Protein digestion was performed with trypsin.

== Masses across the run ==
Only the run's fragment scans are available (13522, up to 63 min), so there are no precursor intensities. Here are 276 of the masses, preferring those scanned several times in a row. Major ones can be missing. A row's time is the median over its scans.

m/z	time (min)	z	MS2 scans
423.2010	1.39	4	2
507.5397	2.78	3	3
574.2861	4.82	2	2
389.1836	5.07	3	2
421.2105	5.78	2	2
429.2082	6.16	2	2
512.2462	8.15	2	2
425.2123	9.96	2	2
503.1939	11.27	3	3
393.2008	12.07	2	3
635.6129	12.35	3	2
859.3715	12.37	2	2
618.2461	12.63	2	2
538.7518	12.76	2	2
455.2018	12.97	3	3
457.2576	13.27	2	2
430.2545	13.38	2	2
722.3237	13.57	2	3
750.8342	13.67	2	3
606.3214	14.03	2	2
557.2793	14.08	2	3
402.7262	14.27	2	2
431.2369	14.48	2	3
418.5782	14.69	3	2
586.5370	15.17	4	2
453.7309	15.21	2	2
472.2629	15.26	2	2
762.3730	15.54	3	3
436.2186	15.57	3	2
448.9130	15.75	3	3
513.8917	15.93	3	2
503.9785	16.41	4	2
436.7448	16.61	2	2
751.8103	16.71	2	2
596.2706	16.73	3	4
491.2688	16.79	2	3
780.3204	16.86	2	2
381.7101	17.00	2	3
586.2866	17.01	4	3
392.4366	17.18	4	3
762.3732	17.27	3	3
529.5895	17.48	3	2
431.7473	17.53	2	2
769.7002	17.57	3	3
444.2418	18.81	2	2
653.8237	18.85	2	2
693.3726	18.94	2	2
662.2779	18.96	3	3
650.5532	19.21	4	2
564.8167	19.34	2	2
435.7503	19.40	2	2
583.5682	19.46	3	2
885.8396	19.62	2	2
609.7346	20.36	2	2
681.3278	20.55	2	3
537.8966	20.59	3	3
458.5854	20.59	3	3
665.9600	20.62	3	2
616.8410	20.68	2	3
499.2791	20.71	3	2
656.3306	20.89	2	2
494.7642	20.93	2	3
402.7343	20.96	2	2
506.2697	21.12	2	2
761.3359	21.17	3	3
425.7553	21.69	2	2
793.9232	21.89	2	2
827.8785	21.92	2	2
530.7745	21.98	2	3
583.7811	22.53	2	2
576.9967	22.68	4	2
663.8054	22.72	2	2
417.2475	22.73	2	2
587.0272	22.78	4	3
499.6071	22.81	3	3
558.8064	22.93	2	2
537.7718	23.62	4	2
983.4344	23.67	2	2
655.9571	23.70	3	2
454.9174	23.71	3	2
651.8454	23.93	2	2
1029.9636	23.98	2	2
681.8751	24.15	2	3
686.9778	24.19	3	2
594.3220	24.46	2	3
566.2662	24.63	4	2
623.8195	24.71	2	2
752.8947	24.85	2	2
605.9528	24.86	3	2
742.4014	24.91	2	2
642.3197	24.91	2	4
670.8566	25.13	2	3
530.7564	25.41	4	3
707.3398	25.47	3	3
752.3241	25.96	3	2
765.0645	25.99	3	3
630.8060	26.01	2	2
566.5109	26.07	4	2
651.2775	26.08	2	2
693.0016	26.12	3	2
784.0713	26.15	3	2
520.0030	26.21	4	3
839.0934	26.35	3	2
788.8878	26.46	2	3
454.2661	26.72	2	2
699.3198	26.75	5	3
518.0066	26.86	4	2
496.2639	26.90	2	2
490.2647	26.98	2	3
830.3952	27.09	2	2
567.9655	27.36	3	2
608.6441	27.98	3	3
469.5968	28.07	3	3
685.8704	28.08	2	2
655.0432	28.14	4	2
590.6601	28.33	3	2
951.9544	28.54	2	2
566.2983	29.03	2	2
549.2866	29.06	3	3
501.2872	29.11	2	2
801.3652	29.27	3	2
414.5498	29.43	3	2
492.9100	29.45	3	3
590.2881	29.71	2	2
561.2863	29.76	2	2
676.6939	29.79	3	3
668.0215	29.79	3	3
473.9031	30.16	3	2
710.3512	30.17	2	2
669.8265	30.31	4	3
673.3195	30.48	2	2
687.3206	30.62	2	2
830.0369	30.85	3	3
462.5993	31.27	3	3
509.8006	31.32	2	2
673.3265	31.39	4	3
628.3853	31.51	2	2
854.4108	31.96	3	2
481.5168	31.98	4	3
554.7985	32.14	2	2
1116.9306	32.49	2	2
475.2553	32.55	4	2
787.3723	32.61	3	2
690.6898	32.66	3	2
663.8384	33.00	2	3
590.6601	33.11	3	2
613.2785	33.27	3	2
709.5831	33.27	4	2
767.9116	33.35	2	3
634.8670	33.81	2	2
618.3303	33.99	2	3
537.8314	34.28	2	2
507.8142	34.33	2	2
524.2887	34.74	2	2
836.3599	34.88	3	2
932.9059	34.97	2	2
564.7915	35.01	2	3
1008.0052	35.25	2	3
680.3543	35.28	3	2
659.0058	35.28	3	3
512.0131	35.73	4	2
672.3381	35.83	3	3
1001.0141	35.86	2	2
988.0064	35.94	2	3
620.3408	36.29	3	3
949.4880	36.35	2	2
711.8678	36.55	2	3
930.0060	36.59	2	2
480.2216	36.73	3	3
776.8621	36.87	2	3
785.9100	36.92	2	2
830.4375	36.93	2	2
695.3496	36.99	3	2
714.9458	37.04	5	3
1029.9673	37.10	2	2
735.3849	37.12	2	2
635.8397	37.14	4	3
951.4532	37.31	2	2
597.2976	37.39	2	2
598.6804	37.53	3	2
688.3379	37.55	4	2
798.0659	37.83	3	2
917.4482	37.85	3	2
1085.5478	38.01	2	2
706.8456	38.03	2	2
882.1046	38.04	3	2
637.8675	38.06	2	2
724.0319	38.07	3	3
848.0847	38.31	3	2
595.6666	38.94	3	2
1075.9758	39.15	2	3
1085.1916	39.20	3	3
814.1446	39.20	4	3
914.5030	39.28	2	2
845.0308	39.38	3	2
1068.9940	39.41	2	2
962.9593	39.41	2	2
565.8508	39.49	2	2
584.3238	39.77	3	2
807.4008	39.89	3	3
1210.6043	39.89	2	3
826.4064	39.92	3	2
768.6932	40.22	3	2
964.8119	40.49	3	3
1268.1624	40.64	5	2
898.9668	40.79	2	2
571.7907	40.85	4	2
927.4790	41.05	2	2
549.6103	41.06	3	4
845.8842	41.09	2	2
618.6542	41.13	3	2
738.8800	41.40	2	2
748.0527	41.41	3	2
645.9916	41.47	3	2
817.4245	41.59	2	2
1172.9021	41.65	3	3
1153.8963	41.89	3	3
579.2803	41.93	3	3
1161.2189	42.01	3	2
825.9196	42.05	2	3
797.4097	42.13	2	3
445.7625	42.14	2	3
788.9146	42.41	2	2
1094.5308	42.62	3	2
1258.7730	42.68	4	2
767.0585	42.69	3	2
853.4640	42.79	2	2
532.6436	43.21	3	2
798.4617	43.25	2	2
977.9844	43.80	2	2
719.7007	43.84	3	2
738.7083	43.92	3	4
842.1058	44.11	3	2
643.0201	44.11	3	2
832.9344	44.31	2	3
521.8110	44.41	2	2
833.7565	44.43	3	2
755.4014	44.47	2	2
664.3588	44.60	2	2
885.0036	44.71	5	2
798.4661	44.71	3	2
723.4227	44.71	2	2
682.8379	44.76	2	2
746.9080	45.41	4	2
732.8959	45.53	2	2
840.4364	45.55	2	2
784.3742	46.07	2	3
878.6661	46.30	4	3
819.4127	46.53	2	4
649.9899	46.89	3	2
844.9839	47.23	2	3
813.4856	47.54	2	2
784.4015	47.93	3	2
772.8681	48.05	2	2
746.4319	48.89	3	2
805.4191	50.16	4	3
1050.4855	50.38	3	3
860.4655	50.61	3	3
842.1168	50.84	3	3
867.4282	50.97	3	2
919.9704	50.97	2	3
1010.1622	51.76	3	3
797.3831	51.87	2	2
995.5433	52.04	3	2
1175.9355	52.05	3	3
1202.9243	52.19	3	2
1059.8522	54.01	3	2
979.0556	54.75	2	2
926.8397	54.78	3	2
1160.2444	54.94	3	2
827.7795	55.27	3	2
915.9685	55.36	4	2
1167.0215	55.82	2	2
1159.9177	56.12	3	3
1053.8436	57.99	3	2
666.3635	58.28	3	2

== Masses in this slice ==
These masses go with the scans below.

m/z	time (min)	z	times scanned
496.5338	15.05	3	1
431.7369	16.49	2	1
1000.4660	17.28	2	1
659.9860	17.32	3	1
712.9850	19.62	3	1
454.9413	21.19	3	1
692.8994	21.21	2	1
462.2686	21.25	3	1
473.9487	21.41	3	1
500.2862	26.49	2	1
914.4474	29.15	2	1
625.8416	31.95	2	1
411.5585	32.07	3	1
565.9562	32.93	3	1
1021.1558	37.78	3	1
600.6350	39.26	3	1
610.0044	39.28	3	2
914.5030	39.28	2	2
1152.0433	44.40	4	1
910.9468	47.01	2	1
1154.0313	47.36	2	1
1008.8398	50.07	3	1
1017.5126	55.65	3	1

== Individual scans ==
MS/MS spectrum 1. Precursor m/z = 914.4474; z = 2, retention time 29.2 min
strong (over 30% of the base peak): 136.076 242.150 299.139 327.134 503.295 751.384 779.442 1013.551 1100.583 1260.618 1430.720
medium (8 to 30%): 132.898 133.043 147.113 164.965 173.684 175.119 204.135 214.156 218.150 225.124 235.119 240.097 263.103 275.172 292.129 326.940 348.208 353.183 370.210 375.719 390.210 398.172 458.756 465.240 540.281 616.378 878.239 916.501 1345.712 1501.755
Proposed sequence: YYAGLC[Carbamidomethyl]SPHYILNTR (confidence 99%)
Peak labels:
ion	m/z
imm. C(cam)	133.043
imm. Y	136.076
y1	175.119
int. PH	235.119
int. AGL	242.150
int. YAG	292.129
a2	299.139
b2	327.134
y3	390.210
b3	398.172
y7^2	458.756
y4	503.295
y5	616.378
y13^2	751.384
y6	779.442
y7	916.501
y8	1013.551
y9	1100.583
y10	1260.618
y12	1430.720
y13	1501.755

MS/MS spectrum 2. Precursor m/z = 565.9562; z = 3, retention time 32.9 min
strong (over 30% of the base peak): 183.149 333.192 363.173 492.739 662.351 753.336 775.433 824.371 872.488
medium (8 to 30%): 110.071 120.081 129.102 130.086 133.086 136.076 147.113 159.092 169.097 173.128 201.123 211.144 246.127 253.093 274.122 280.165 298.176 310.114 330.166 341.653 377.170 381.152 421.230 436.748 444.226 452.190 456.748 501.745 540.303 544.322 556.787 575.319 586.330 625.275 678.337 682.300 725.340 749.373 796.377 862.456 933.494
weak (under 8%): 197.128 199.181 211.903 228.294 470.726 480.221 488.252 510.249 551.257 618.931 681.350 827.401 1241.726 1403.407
Proposed sequence: C[Carbamidomethyl]LVHDGAAPISLEWK (confidence 99%)
Peak labels:
ion	m/z
imm. H	110.071
y1-18	129.102
y1-17	130.086
y1	147.113
imm. W	159.092
int. AP	169.097
int. IS-28	173.128
int. PI-28	183.149
int. IS	201.123
int. PI	211.144
a2	246.127
int. HD	253.093
b2	274.122
int. PIS-18	280.165
int. PIS	298.176
int. HDG	310.114
int. SLE	330.166
y2	333.192
b6^2	341.653
b7^2	377.170
int. HDGA	381.152
y7^2	436.748
y3-18	444.226
b4	510.249
int. PISLE	540.303
y4	575.319
b5	625.275
y5	662.351
b6	682.300
a7	725.340
b7	753.336
y6	775.433
a8	796.377
b8	824.371
y7	872.488

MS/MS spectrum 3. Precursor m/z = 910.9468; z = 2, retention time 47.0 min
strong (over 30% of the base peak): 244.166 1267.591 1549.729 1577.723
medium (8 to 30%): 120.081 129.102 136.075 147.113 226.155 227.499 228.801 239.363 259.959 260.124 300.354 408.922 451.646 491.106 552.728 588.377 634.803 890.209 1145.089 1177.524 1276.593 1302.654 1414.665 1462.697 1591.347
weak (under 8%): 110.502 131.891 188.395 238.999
Proposed sequence: TGTVSVVC[Carbamidomethyl]LVNDFYPK + a sodium ion in place of a proton (+21.982 Da) (site open) (confidence 90%)
Peak labels:
ion	m/z
imm. F	120.081
y1-18	129.102
imm. Y	136.075
y1	147.113
y2-18	226.155
y2	244.166
b3	260.124
y9	1177.524
b12	1267.591
y10	1276.593
b13	1414.665
y12	1462.697
a14	1549.729
b14	1577.723

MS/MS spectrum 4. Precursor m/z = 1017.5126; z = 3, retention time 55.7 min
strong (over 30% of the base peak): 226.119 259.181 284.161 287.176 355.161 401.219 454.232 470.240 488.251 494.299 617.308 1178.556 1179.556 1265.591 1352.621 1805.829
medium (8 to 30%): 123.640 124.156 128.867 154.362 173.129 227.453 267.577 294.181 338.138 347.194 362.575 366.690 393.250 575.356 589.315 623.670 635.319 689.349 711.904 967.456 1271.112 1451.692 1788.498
Proposed sequence: [Delta:H(2)C(2)]-LFNSFPITVTVPQEVSSPNFMENVAEK (confidence 40%)
Peak labels:
ion	m/z
int. PQ	226.119
a2	259.181
b2	287.176
y3	347.194
int. PQE	355.161
b3	401.219
int. VPQE	454.232
b4-18	470.240
b4	488.251
b5-18	617.308
b5	635.319
y6	689.349
y8	967.456
y10	1178.556
y10 13C	1179.556
y11	1265.591
y12	1352.621
y13	1451.692
y16	1805.829

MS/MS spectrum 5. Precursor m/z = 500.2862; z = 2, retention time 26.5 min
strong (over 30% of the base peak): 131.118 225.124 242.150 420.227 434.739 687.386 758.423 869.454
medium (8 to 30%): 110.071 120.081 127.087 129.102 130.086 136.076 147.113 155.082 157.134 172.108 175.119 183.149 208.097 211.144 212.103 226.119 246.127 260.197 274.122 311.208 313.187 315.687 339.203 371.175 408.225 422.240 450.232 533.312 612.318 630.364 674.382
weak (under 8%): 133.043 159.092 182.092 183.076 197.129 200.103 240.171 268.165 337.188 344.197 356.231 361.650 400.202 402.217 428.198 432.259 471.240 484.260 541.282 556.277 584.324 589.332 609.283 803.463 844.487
Proposed sequence: IQAGPIC[Carbamidomethyl]IK (confidence 99%)
Peak labels:
ion	m/z
int. GP-28	127.087
y1-18	129.102
y1-17	130.086
imm. C(cam)	133.043
y1	147.113
int. GP	155.082
int. QA-28	172.108
int. PI-28	183.149
int. QA	200.103
int. PI	211.144
b2-17	225.124
int. AGP	226.119
b2	242.150
int. IC[Carbamidomethyl]-28	246.127
y2	260.197
int. GPI	268.165
int. IC[Carbamidomethyl]	274.122
b3	313.187
y5^2	315.687
int. AGPI	339.203
y6^2	344.197
int. PIC[Carbamidomethyl]	371.175
y3-18	402.217
y3	420.227
int. GPIC[Carbamidomethyl]	428.198
b5-17	450.232
int. PIC[Carbamidomethyl]I	484.260
y4	533.312
y5	630.364
y6	687.386
y7	758.423
y8-17	869.454

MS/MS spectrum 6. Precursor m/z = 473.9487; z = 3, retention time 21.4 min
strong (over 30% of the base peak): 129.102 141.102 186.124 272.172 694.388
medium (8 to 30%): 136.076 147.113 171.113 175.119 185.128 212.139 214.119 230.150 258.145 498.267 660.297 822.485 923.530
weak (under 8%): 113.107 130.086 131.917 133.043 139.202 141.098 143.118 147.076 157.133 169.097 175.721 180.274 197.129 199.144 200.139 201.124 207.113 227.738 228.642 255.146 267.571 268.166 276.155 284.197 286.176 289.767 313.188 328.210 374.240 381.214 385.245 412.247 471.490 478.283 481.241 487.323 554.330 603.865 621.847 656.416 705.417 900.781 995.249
Proposed sequence: [Carbamidomethyl]-GVVALTKPVPEPR (confidence 70%)
Peak labels:
ion	m/z
int. VA-28	143.118
int. AL-28	157.133
int. VA	171.113
y1	175.119
int. AL	185.128
a2	186.124
int. PV	197.129
int. VV	199.144
int. TK-18	212.139
b2	214.119
int. TK	230.150
y2-17	255.146
int. ALT-18	268.166
y2	272.172
int. VAL	284.197
int. ALT	286.176
b3	313.188
int. VALT	385.245
y4-17	481.241
y4	498.267
y10^2	554.330
y11^2	603.865
y6	694.388
y7	822.485
y8	923.530

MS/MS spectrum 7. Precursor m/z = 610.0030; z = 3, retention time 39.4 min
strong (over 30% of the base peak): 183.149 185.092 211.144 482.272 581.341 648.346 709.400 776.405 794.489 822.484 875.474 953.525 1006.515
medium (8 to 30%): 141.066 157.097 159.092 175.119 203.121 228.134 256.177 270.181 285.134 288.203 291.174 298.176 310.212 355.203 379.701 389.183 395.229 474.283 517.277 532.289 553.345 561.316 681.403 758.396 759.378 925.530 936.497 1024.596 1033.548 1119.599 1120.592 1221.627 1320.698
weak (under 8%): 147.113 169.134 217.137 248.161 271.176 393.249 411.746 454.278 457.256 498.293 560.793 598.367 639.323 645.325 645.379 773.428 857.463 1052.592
Proposed sequence: RVPEVQLMVQSSWLR (confidence 99%)
Peak labels:
ion	m/z
imm. W	159.092
y1	175.119
int. VQ	228.134
b2	256.177
y2-17	271.176
y2	288.203
b5^2	291.174
b6^2	355.203
y6-18^2	379.701
b7^2	411.746
a4	454.278
y3-17	457.256
y3	474.283
b4	482.272
a5	553.345
y4	561.316
b5	581.341
y5	648.346
a6	681.403
b6	709.400
y6-18	758.396
y6-17	759.378
y6	776.405
a7	794.489
b7	822.484
y7-18	857.463
y7	875.474
a8	925.530
b8-17	936.497
b8	953.525
y8	1006.515
a9	1024.596
b9	1052.592
y9	1119.599

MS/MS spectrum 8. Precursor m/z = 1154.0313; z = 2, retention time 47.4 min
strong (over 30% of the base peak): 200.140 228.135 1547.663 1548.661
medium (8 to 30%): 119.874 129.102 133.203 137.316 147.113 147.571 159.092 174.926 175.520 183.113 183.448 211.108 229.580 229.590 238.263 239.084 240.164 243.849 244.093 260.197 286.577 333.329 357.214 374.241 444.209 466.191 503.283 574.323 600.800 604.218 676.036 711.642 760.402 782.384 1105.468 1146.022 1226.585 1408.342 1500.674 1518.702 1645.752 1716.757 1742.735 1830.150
Proposed sequence: NLTDFAEQYSIQDWAENLK plus a sodium ion in place of a proton (+21.982 Da), site not determined (confidence 90%)
Peak labels:
ion	m/z
y1-18	129.102
y1	147.113
imm. W	159.092
a2	200.140
b2-17	211.108
b2	228.135
int. QD	244.093
y2	260.197
y3-17	357.214
y3	374.241
b4	444.209
y4	503.283
y5	574.323
y6	760.402
b13	1547.663
b13 13C	1548.661
y13	1645.752

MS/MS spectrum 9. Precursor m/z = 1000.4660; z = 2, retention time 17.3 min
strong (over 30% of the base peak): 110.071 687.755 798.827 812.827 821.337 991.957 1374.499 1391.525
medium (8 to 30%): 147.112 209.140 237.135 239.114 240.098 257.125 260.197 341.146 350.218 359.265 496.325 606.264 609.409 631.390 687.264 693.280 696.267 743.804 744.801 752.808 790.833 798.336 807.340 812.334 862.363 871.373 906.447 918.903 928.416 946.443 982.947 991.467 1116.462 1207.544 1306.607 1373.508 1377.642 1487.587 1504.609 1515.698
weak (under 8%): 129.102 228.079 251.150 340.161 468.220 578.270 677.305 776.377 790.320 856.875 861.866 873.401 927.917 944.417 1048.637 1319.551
Proposed sequence: QQTQHAVEGDC[Carbamidomethyl]DIHVLK, carrying a sodium ion in place of a proton (+21.982 Da) at an undetermined site (confidence 90%)
Peak labels:
ion	m/z
imm. H	110.071
y1-18	129.102
y1	147.112
int. HV-28	209.140
int. HV	237.135
b2-18	239.114
b2-17	240.098
int. IH	251.150
b2	257.125
y2	260.197
b3-18	340.161
b3-17	341.146
int. IHV	350.218
y3	359.265
b4-18	468.220
y4	496.325
b5-17	606.264
y5	609.409
b6-17	677.305
b12-18^2	687.264
b12-17^2	687.755
b12^2	696.267
b13-18^2	743.804
b13^2	752.808
b14-18^2	812.334
b14-17^2	812.827
b14^2	821.337
b15-18^2	861.866
b15-17^2	862.363
b16-17^2	918.903
y16-17^2	927.917
y16-17^2 13C	928.416
b8	944.417
p-18^2	991.467
p-17^2	991.957
b10	1116.462
y10	1207.544
y11	1306.607
b12-18	1373.508
b12-17	1374.499
y12	1377.642
b12	1391.525
b13-17	1487.587
b13	1504.609

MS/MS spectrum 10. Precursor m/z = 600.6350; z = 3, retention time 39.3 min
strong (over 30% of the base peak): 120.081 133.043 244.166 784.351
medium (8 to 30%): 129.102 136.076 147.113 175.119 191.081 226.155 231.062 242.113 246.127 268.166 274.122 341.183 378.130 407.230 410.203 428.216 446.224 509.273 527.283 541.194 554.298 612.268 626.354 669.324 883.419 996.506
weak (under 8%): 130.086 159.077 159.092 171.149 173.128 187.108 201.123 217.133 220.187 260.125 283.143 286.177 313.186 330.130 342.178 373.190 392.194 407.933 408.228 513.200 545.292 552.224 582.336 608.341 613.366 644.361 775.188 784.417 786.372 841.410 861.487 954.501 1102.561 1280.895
Relative to scan 3, the neutral mass is about 21.00 Da lighter. Recurring here: scan 3's b3, y1 and y2.
Proposed sequence: TGTVSVVC[Carbamidomethyl]LVN[Deamidated]DFYPK (confidence 99%)
Peak labels:
ion	m/z
imm. F	120.081
y1-18	129.102
y1-17	130.086
imm. C(cam)	133.043
imm. Y	136.076
y1	147.113
b2	159.077
int. TV-28	173.128
int. VS	187.108
int. TV	201.123
y2-18	226.155
int. N[Deamidated]D	231.062
b3-18	242.113
y2	244.166
int. C[Carbamidomethyl]L-28	246.127
b3	260.125
int. VSV-18	268.166
int. C[Carbamidomethyl]L	274.122
int. VSV	286.177
int. VN[Deamidated]D	330.130
b4-18	341.183
int. VC[Carbamidomethyl]L	373.190
int. N[Deamidated]DF	378.130
y3	407.230
b5-18	428.216
b5	446.224
b6-18	527.283
int. N[Deamidated]DFY	541.194
b6	545.292
y4	554.298
b7-18	626.354
b7	644.361
y5	669.324
y6	784.351
y15-17^2	841.410
y7	883.419
y8	996.506

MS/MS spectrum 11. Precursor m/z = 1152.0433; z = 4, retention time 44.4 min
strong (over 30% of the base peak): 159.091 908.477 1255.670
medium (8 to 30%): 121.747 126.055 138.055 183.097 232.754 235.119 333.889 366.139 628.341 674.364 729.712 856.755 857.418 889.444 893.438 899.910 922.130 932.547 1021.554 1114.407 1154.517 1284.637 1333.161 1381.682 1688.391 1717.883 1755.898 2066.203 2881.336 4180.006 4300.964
Proposed sequence: LEGDSLIHC[Carbamidomethyl]EADNSWNPPPPTC[Carbamidomethyl]ELN[Deamidated]GC[Carbamidomethyl]LGLPHIPHALWER selected as M+2 (confidence 60%)
Peak labels:
ion	m/z
imm. W	159.091
int. PH	235.119
y10^2	628.341
y5	674.364
y22^3	856.755
y7	908.477
y8	1021.554
b10	1154.517
y10	1255.670
y22^2	1284.637
y23^2	1333.161
y24^2	1381.682
y15	1755.898

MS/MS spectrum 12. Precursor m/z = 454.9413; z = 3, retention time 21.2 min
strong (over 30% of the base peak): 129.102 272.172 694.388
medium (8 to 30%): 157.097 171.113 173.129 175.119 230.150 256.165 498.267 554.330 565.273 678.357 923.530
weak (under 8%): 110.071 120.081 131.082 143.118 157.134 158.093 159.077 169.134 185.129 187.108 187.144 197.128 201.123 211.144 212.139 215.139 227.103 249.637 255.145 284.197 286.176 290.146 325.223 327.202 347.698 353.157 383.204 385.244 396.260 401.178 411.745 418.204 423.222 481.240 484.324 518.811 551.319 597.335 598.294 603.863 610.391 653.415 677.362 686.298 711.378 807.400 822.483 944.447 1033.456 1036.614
Proposed sequence: GVVALTKPVPEPR (confidence 99%)
Peak labels:
ion	m/z
a2	129.102
int. VA-28	143.118
b2	157.097
int. AL-28	157.134
y1-17	158.093
int. PV-28	169.134
int. VA	171.113
y1	175.119
int. AL	185.129
int. LT-28	187.144
int. PV	197.128
int. TK-18	212.139
int. LT	215.139
int. PE	227.103
int. TK	230.150
y4^2	249.637
y2-17	255.145
b3	256.165
y2	272.172
int. VAL	284.197
int. ALT	286.176
int. KPV	325.223
b4	327.202
y6^2	347.698
y3-18	383.204
int. VALT	385.244
y7^2	411.745
int. PVPE	423.222
y4-17	481.240
y4	498.267
y9^2	518.811
y10^2	554.330
y5	597.335
y11^2	603.863
y6-17	677.362
y6	694.388
y7	822.483
y8	923.530
y9	1036.614

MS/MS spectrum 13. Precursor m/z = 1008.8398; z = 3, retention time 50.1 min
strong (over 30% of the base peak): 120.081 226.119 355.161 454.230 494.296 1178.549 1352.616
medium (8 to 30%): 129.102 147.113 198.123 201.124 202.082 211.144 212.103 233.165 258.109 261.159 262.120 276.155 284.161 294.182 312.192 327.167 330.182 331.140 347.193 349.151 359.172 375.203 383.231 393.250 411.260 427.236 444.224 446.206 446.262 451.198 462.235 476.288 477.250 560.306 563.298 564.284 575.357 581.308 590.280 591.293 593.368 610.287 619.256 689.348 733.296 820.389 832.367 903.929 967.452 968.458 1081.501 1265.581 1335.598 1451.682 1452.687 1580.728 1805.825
Proposed sequence: LFNSFPITVTVPQEVSSPNFMENVAEK (confidence 99%)
Peak labels:
ion	m/z
imm. F	120.081
y1-18	129.102
y1	147.113
a2	233.165
b2	261.159
y2	276.155
int. PIT-18	294.182
int. PIT	312.192
int. FNS-18	331.140
y3	347.193
int. FNS	349.151
int. PQE	355.161
int. PNF	359.172
b3	375.203
int. PITV	411.260
b4-18	444.224
int. NSFP	446.206
y4	446.262
int. VPQE	454.230
b4	462.235
y5	560.306
b5-18	591.293
int. PNFME	619.256
y6	689.348
int. PNFMEN	733.296
y7	820.389
y8	967.452
y8 13C	968.458
y9	1081.501
y10	1178.549
y11	1265.581
y12-17	1335.598
y12	1352.616
y13	1451.682
y14	1580.728
y16	1805.825

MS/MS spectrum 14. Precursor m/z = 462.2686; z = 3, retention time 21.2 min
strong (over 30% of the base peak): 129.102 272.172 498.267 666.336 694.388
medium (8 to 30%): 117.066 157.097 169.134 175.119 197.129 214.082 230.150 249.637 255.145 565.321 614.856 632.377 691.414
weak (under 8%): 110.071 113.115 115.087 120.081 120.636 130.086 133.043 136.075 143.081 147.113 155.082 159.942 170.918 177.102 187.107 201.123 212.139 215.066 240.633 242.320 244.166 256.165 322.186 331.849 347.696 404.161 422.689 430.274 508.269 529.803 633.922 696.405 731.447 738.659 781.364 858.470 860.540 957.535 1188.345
Proposed sequence: not identified

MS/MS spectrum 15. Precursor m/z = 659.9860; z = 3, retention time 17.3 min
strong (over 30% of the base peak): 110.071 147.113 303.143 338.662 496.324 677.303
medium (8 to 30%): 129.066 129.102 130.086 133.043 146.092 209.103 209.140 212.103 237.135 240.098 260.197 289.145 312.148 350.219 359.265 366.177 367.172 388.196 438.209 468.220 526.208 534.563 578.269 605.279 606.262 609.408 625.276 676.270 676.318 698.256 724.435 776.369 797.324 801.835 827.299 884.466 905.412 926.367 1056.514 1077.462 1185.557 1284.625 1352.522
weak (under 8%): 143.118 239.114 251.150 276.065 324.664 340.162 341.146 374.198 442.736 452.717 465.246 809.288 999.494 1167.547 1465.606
Compared with scan 9, the neutral mass is about 21.98 Da lighter. Shared peaks include that scan's y1, y2, y3, y4 and y5. Shifted by that mass: that scan's y10 to 1185.557, y11 to 1284.625.
Proposed sequence: QQTQHAVEGDC[Carbamidomethyl]DIHVLK (confidence 99%)
Peak labels:
ion	m/z
imm. H	110.071
y1-18	129.102
y1-17	130.086
imm. C(cam)	133.043
y1	147.113
int. HA	209.103
int. HV-28	209.140
int. HV	237.135
b2-18	239.114
b2-17	240.098
int. IH	251.150
y2	260.197
int. DC[Carbamidomethyl]	276.065
b5-18^2	303.143
b5^2	312.148
b6-18^2	338.662
b3-18	340.162
b3-17	341.146
int. IHV	350.219
y3	359.265
int. DIH	366.177
int. TQH	367.172
b7-18^2	388.196
int. TQHA	438.209
y7^2	442.736
b8-18^2	452.717
int. DIHV	465.246
b4-18	468.220
y4	496.324
int. C[Carbamidomethyl]DIH	526.208
b5-18	605.279
b5-17	606.262
y5	609.408
b12-18^2	676.270
b6-18	676.318
b6-17	677.303
y6	724.435
b7-17	776.369
b14-17^2	801.835
y7	884.466
b8-17	905.412
y8	999.494
y9	1056.514
b10-17	1077.462
y10-18	1167.547
y10	1185.557
y11	1284.625
b12-17	1352.522
b13-17	1465.606

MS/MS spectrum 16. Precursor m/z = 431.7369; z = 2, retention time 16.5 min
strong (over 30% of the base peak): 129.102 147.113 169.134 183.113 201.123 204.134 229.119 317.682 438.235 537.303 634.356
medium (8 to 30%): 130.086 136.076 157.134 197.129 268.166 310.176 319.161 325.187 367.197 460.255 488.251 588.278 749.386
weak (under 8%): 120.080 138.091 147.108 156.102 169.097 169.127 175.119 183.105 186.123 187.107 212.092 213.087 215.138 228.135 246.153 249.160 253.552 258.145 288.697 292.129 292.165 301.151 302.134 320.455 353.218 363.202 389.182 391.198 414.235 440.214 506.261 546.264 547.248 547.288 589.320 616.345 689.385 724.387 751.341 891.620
Proposed sequence: LDPVAGYK (confidence 99%)
Peak labels:
ion	m/z
y1-18	129.102
y1-17	130.086
imm. Y	136.076
y1	147.113
int. PV-28	169.134
int. PV	197.129
a2	201.123
int. DP	213.087
int. VAG	228.135
b2	229.119
int. PVA	268.166
int. AGY	292.129
y2-18	292.165
y2	310.176
y6^2	317.682
int. PVAG	325.187
y3	367.197
int. VAGY	391.198
y4	438.235
int. PVAGY	488.251
y5	537.303
y6	634.356
y7	749.386

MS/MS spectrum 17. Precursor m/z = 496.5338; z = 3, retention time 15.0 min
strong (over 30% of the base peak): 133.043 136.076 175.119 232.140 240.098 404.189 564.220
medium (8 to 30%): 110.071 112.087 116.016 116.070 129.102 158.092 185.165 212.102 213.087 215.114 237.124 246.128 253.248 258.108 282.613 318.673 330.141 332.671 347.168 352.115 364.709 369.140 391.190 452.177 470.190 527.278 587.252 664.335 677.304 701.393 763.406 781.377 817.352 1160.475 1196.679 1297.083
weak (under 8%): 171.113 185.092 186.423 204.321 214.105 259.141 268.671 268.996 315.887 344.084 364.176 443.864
Proposed sequence: EQETYC[Carbamidomethyl]IC[Carbamidomethyl]GN[Deamidated]GR (confidence 99%)
Peak labels:
ion	m/z
imm. R-17	112.087
imm. C(cam)	133.043
imm. Y	136.076
y1-17	158.092
y1	175.119
y2-17	215.114
y2	232.140
b2-18	240.098
b2	258.108
y5^2	282.613
y3-17	330.141
y3	347.168
b3-18	369.140
y4	404.189
b4-18	470.190
y5	564.220
y6	677.304

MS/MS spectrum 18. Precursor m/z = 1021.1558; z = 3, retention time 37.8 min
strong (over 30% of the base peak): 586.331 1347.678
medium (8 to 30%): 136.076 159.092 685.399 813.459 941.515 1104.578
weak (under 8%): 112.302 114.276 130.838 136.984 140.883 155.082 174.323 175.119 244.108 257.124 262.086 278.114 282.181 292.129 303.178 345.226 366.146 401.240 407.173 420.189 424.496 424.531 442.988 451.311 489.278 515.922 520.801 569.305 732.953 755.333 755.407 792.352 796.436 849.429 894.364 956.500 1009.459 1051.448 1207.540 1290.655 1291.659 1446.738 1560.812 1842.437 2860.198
Proposed sequence: VSITC[Carbamidomethyl]SGSSSNIGSYNVGWYQQVPGSGLR selected as M+1 (confidence 80%); alternatively VSITC[Carbamidomethyl]SGSSSNIGTYTVGWYQQVPGSGLR (confidence 10%)
Peak labels, taking the likeliest candidate:
ion	m/z
imm. Y	136.076
int. PG	155.082
imm. W	159.092
y1	175.119
int. GW	244.108
int. QQ	257.124
int. TC[Carbamidomethyl]	262.086
int. YN	278.114
b3-18	282.181
int. YQ	292.129
y3	345.226
b4	401.240
int. GWY	407.173
int. YQQ	420.189
y5	489.278
y6-17	569.305
y6	586.331
y7	685.399
b8	792.352
y8-17	796.436
y8	813.459
y9	941.515
y10	1104.578
y11	1290.655
y11 13C	1291.659
y12	1347.678
y13	1446.738

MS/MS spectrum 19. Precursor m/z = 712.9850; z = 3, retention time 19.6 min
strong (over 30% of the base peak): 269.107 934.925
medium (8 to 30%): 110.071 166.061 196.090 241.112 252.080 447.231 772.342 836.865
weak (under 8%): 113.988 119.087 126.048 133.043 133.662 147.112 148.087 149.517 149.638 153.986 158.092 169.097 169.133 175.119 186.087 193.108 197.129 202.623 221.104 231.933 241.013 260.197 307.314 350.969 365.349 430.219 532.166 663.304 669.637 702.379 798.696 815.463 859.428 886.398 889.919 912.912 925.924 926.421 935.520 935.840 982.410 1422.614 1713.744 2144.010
Proposed sequence: MHPVEGIC[Carbamidomethyl]SSGTPVTDSQGR and a sodium ion in place of a proton (+21.982 Da), position not fixed by the fragments (confidence 40%)
Peak labels:
ion	m/z
imm. H	110.071
imm. C(cam)	133.043
y1-17	158.092
int. PV-28	169.133
y1	175.119
int. QG	186.087
int. PV	197.129
a2	241.112
b2	269.107
y8^2	430.219
y4	447.231
y6	663.304
y16^2	836.865
y8	859.428
y17^2	886.398
y18-18^2	925.924
y18-18^2 13C	926.421
y18^2	934.925

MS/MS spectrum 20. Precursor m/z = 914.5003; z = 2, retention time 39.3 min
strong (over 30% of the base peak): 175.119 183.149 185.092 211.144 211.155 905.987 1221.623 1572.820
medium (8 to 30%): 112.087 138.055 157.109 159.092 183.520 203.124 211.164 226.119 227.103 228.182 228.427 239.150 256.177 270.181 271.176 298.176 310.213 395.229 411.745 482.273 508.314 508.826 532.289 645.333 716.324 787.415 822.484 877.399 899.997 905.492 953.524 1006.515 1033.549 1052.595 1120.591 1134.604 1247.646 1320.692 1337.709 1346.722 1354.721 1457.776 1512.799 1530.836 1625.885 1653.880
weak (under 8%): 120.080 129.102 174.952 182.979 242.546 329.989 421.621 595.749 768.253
The same neutral mass as scan 7, in a different charge state and at about the same time. Recurring here: scan 7's b2, b4, b7, b7^2, b8, b9, y1 and y8.
Proposed sequence: RVPEVQLMVQSSWLR (confidence 98%)
Peak labels:
ion	m/z
imm. R-17	112.087
y1-18	157.109
imm. W	159.092
y1	175.119
a2	228.182
b2-17	239.150
b2	256.177
y2-17	271.176
b7^2	411.745
b4	482.273
b7	822.484
p-18^2	905.492
p-17^2	905.987
b8	953.524
y8	1006.515
b9	1052.595
y10	1247.646
y11	1346.722
b12	1354.721
y13	1572.820
a14	1625.885
b14	1653.880

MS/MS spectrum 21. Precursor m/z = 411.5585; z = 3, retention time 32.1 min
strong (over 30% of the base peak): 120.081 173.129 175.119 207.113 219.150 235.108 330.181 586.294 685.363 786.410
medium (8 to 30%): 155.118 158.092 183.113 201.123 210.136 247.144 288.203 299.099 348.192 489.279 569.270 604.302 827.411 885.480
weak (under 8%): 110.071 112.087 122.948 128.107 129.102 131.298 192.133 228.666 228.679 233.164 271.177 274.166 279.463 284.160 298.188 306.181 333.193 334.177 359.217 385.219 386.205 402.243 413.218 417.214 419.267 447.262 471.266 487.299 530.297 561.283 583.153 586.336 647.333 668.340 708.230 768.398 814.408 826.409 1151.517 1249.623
Proposed sequence: LSFVTVD[Dehydrated]SNLR (confidence 65%); alternatively LSFVTVDS[Dehydrated]NLR (confidence 25%)
Peak labels, taking the likeliest candidate:
ion	m/z
imm. R-17	112.087
imm. F	120.081
y1-17	158.092
a2	173.129
y1	175.119
b2-18	183.113
b2	201.123
int. SF-28	207.113
int. FV-28	219.150
int. SF	235.108
int. FV	247.144
y2-17	271.177
y2	288.203
int. D[Dehydrated]SN	299.099
b3-18	330.181
y6-18^2	334.177
b3	348.192
y3-17	385.219
y3	402.243
a4	419.267
b4	447.262
y4-18	471.266
y4	489.279
b5-18	530.297
y5-17	569.270
y5	586.294
y6-17	668.340
y6	685.363
y7-18	768.398
y7	786.410
y8	885.480

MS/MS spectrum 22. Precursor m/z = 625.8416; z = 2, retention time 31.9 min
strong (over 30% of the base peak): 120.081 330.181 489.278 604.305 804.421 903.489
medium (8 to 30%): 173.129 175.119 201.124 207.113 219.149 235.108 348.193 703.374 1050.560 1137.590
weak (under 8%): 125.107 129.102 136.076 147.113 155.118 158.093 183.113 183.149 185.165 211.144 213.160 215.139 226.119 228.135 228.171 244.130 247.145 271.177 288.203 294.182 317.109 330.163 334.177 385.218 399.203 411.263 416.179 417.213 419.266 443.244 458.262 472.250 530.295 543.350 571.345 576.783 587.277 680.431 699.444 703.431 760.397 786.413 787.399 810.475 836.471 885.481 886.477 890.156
Proposed sequence: LSFVTVDSNLR (confidence 99%)
Peak labels:
ion	m/z
imm. F	120.081
y1-17	158.093
a2	173.129
y1	175.119
b2-18	183.113
b2	201.124
int. SF-28	207.113
int. FV-28	219.149
int. NL	228.135
int. SF	235.108
int. FV	247.145
y2-17	271.177
y2	288.203
int. DSN	317.109
b3-18	330.181
int. SFV	334.177
b3	348.193
y3-17	385.218
int. VDSN	416.179
y8-18^2	443.244
y4-17	472.250
y4	489.278
b5-18	530.295
y5-17	587.277
y5	604.305
y6	703.374
y7-18	786.413
y7-17	787.399
y7	804.421
y8-18	885.481
y8	903.489
y9	1050.560
y10	1137.590

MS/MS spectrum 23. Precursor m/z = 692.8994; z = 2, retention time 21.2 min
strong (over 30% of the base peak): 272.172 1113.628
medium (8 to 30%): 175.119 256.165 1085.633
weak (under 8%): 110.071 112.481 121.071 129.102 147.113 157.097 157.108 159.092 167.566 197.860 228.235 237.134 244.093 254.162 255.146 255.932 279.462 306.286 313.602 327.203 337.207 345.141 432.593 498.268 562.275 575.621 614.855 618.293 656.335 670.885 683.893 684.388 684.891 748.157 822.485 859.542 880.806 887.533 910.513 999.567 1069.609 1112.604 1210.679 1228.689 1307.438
Proposed sequence: unidentified

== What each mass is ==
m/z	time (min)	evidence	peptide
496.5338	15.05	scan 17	EQETYC[Carbamidomethyl]IC[Carbamidomethyl]GN[Deamidated]GR
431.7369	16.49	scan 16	LDPVAGYK
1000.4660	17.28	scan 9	QQTQHAVEGDC[Carbamidomethyl]DIHVLK and a sodium ion in place of a proton (+21.982 Da), position not fixed by the fragments
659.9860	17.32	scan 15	QQTQHAVEGDC[Carbamidomethyl]DIHVLK
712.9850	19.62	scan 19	MHPVEGIC[Carbamidomethyl]SSGTPVTDSQGR and a sodium ion in place of a proton (+21.982 Da), position not fixed by the fragments (only a guess)
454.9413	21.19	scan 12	GVVALTKPVPEPR
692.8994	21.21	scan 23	unassigned
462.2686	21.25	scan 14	unassigned
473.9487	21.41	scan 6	[Carbamidomethyl]-GVVALTKPVPEPR (uncertain)
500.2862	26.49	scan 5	IQAGPIC[Carbamidomethyl]IK
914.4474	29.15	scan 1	YYAGLC[Carbamidomethyl]SPHYILNTR
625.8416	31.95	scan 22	LSFVTVDSNLR
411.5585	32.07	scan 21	LSFVTVD[Dehydrated]SNLR (site uncertain)
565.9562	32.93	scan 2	C[Carbamidomethyl]LVHDGAAPISLEWK
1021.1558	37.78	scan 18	VSITC[Carbamidomethyl]SGSSSNIGSYNVGWYQQVPGSGLR selected as M+1 (uncertain)
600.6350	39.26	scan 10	TGTVSVVC[Carbamidomethyl]LVN[Deamidated]DFYPK
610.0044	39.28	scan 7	RVPEVQLMVQSSWLR
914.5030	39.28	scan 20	RVPEVQLMVQSSWLR
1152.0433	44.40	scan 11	LEGDSLIHC[Carbamidomethyl]EADNSWNPPPPTC[Carbamidomethyl]ELN[Deamidated]GC[Carbamidomethyl]LGLPHIPHALWER selected as M+2 (uncertain)
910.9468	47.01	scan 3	TGTVSVVC[Carbamidomethyl]LVNDFYPK plus a sodium ion in place of a proton (+21.982 Da), site not determined
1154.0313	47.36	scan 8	NLTDFAEQYSIQDWAENLK with a sodium ion in place of a proton (+21.982 Da); the site is not settled
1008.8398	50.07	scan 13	LFNSFPITVTVPQEVSSPNFMENVAEK
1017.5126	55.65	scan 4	[Delta:H(2)C(2)]-LFNSFPITVTVPQEVSSPNFMENVAEK (only a guess)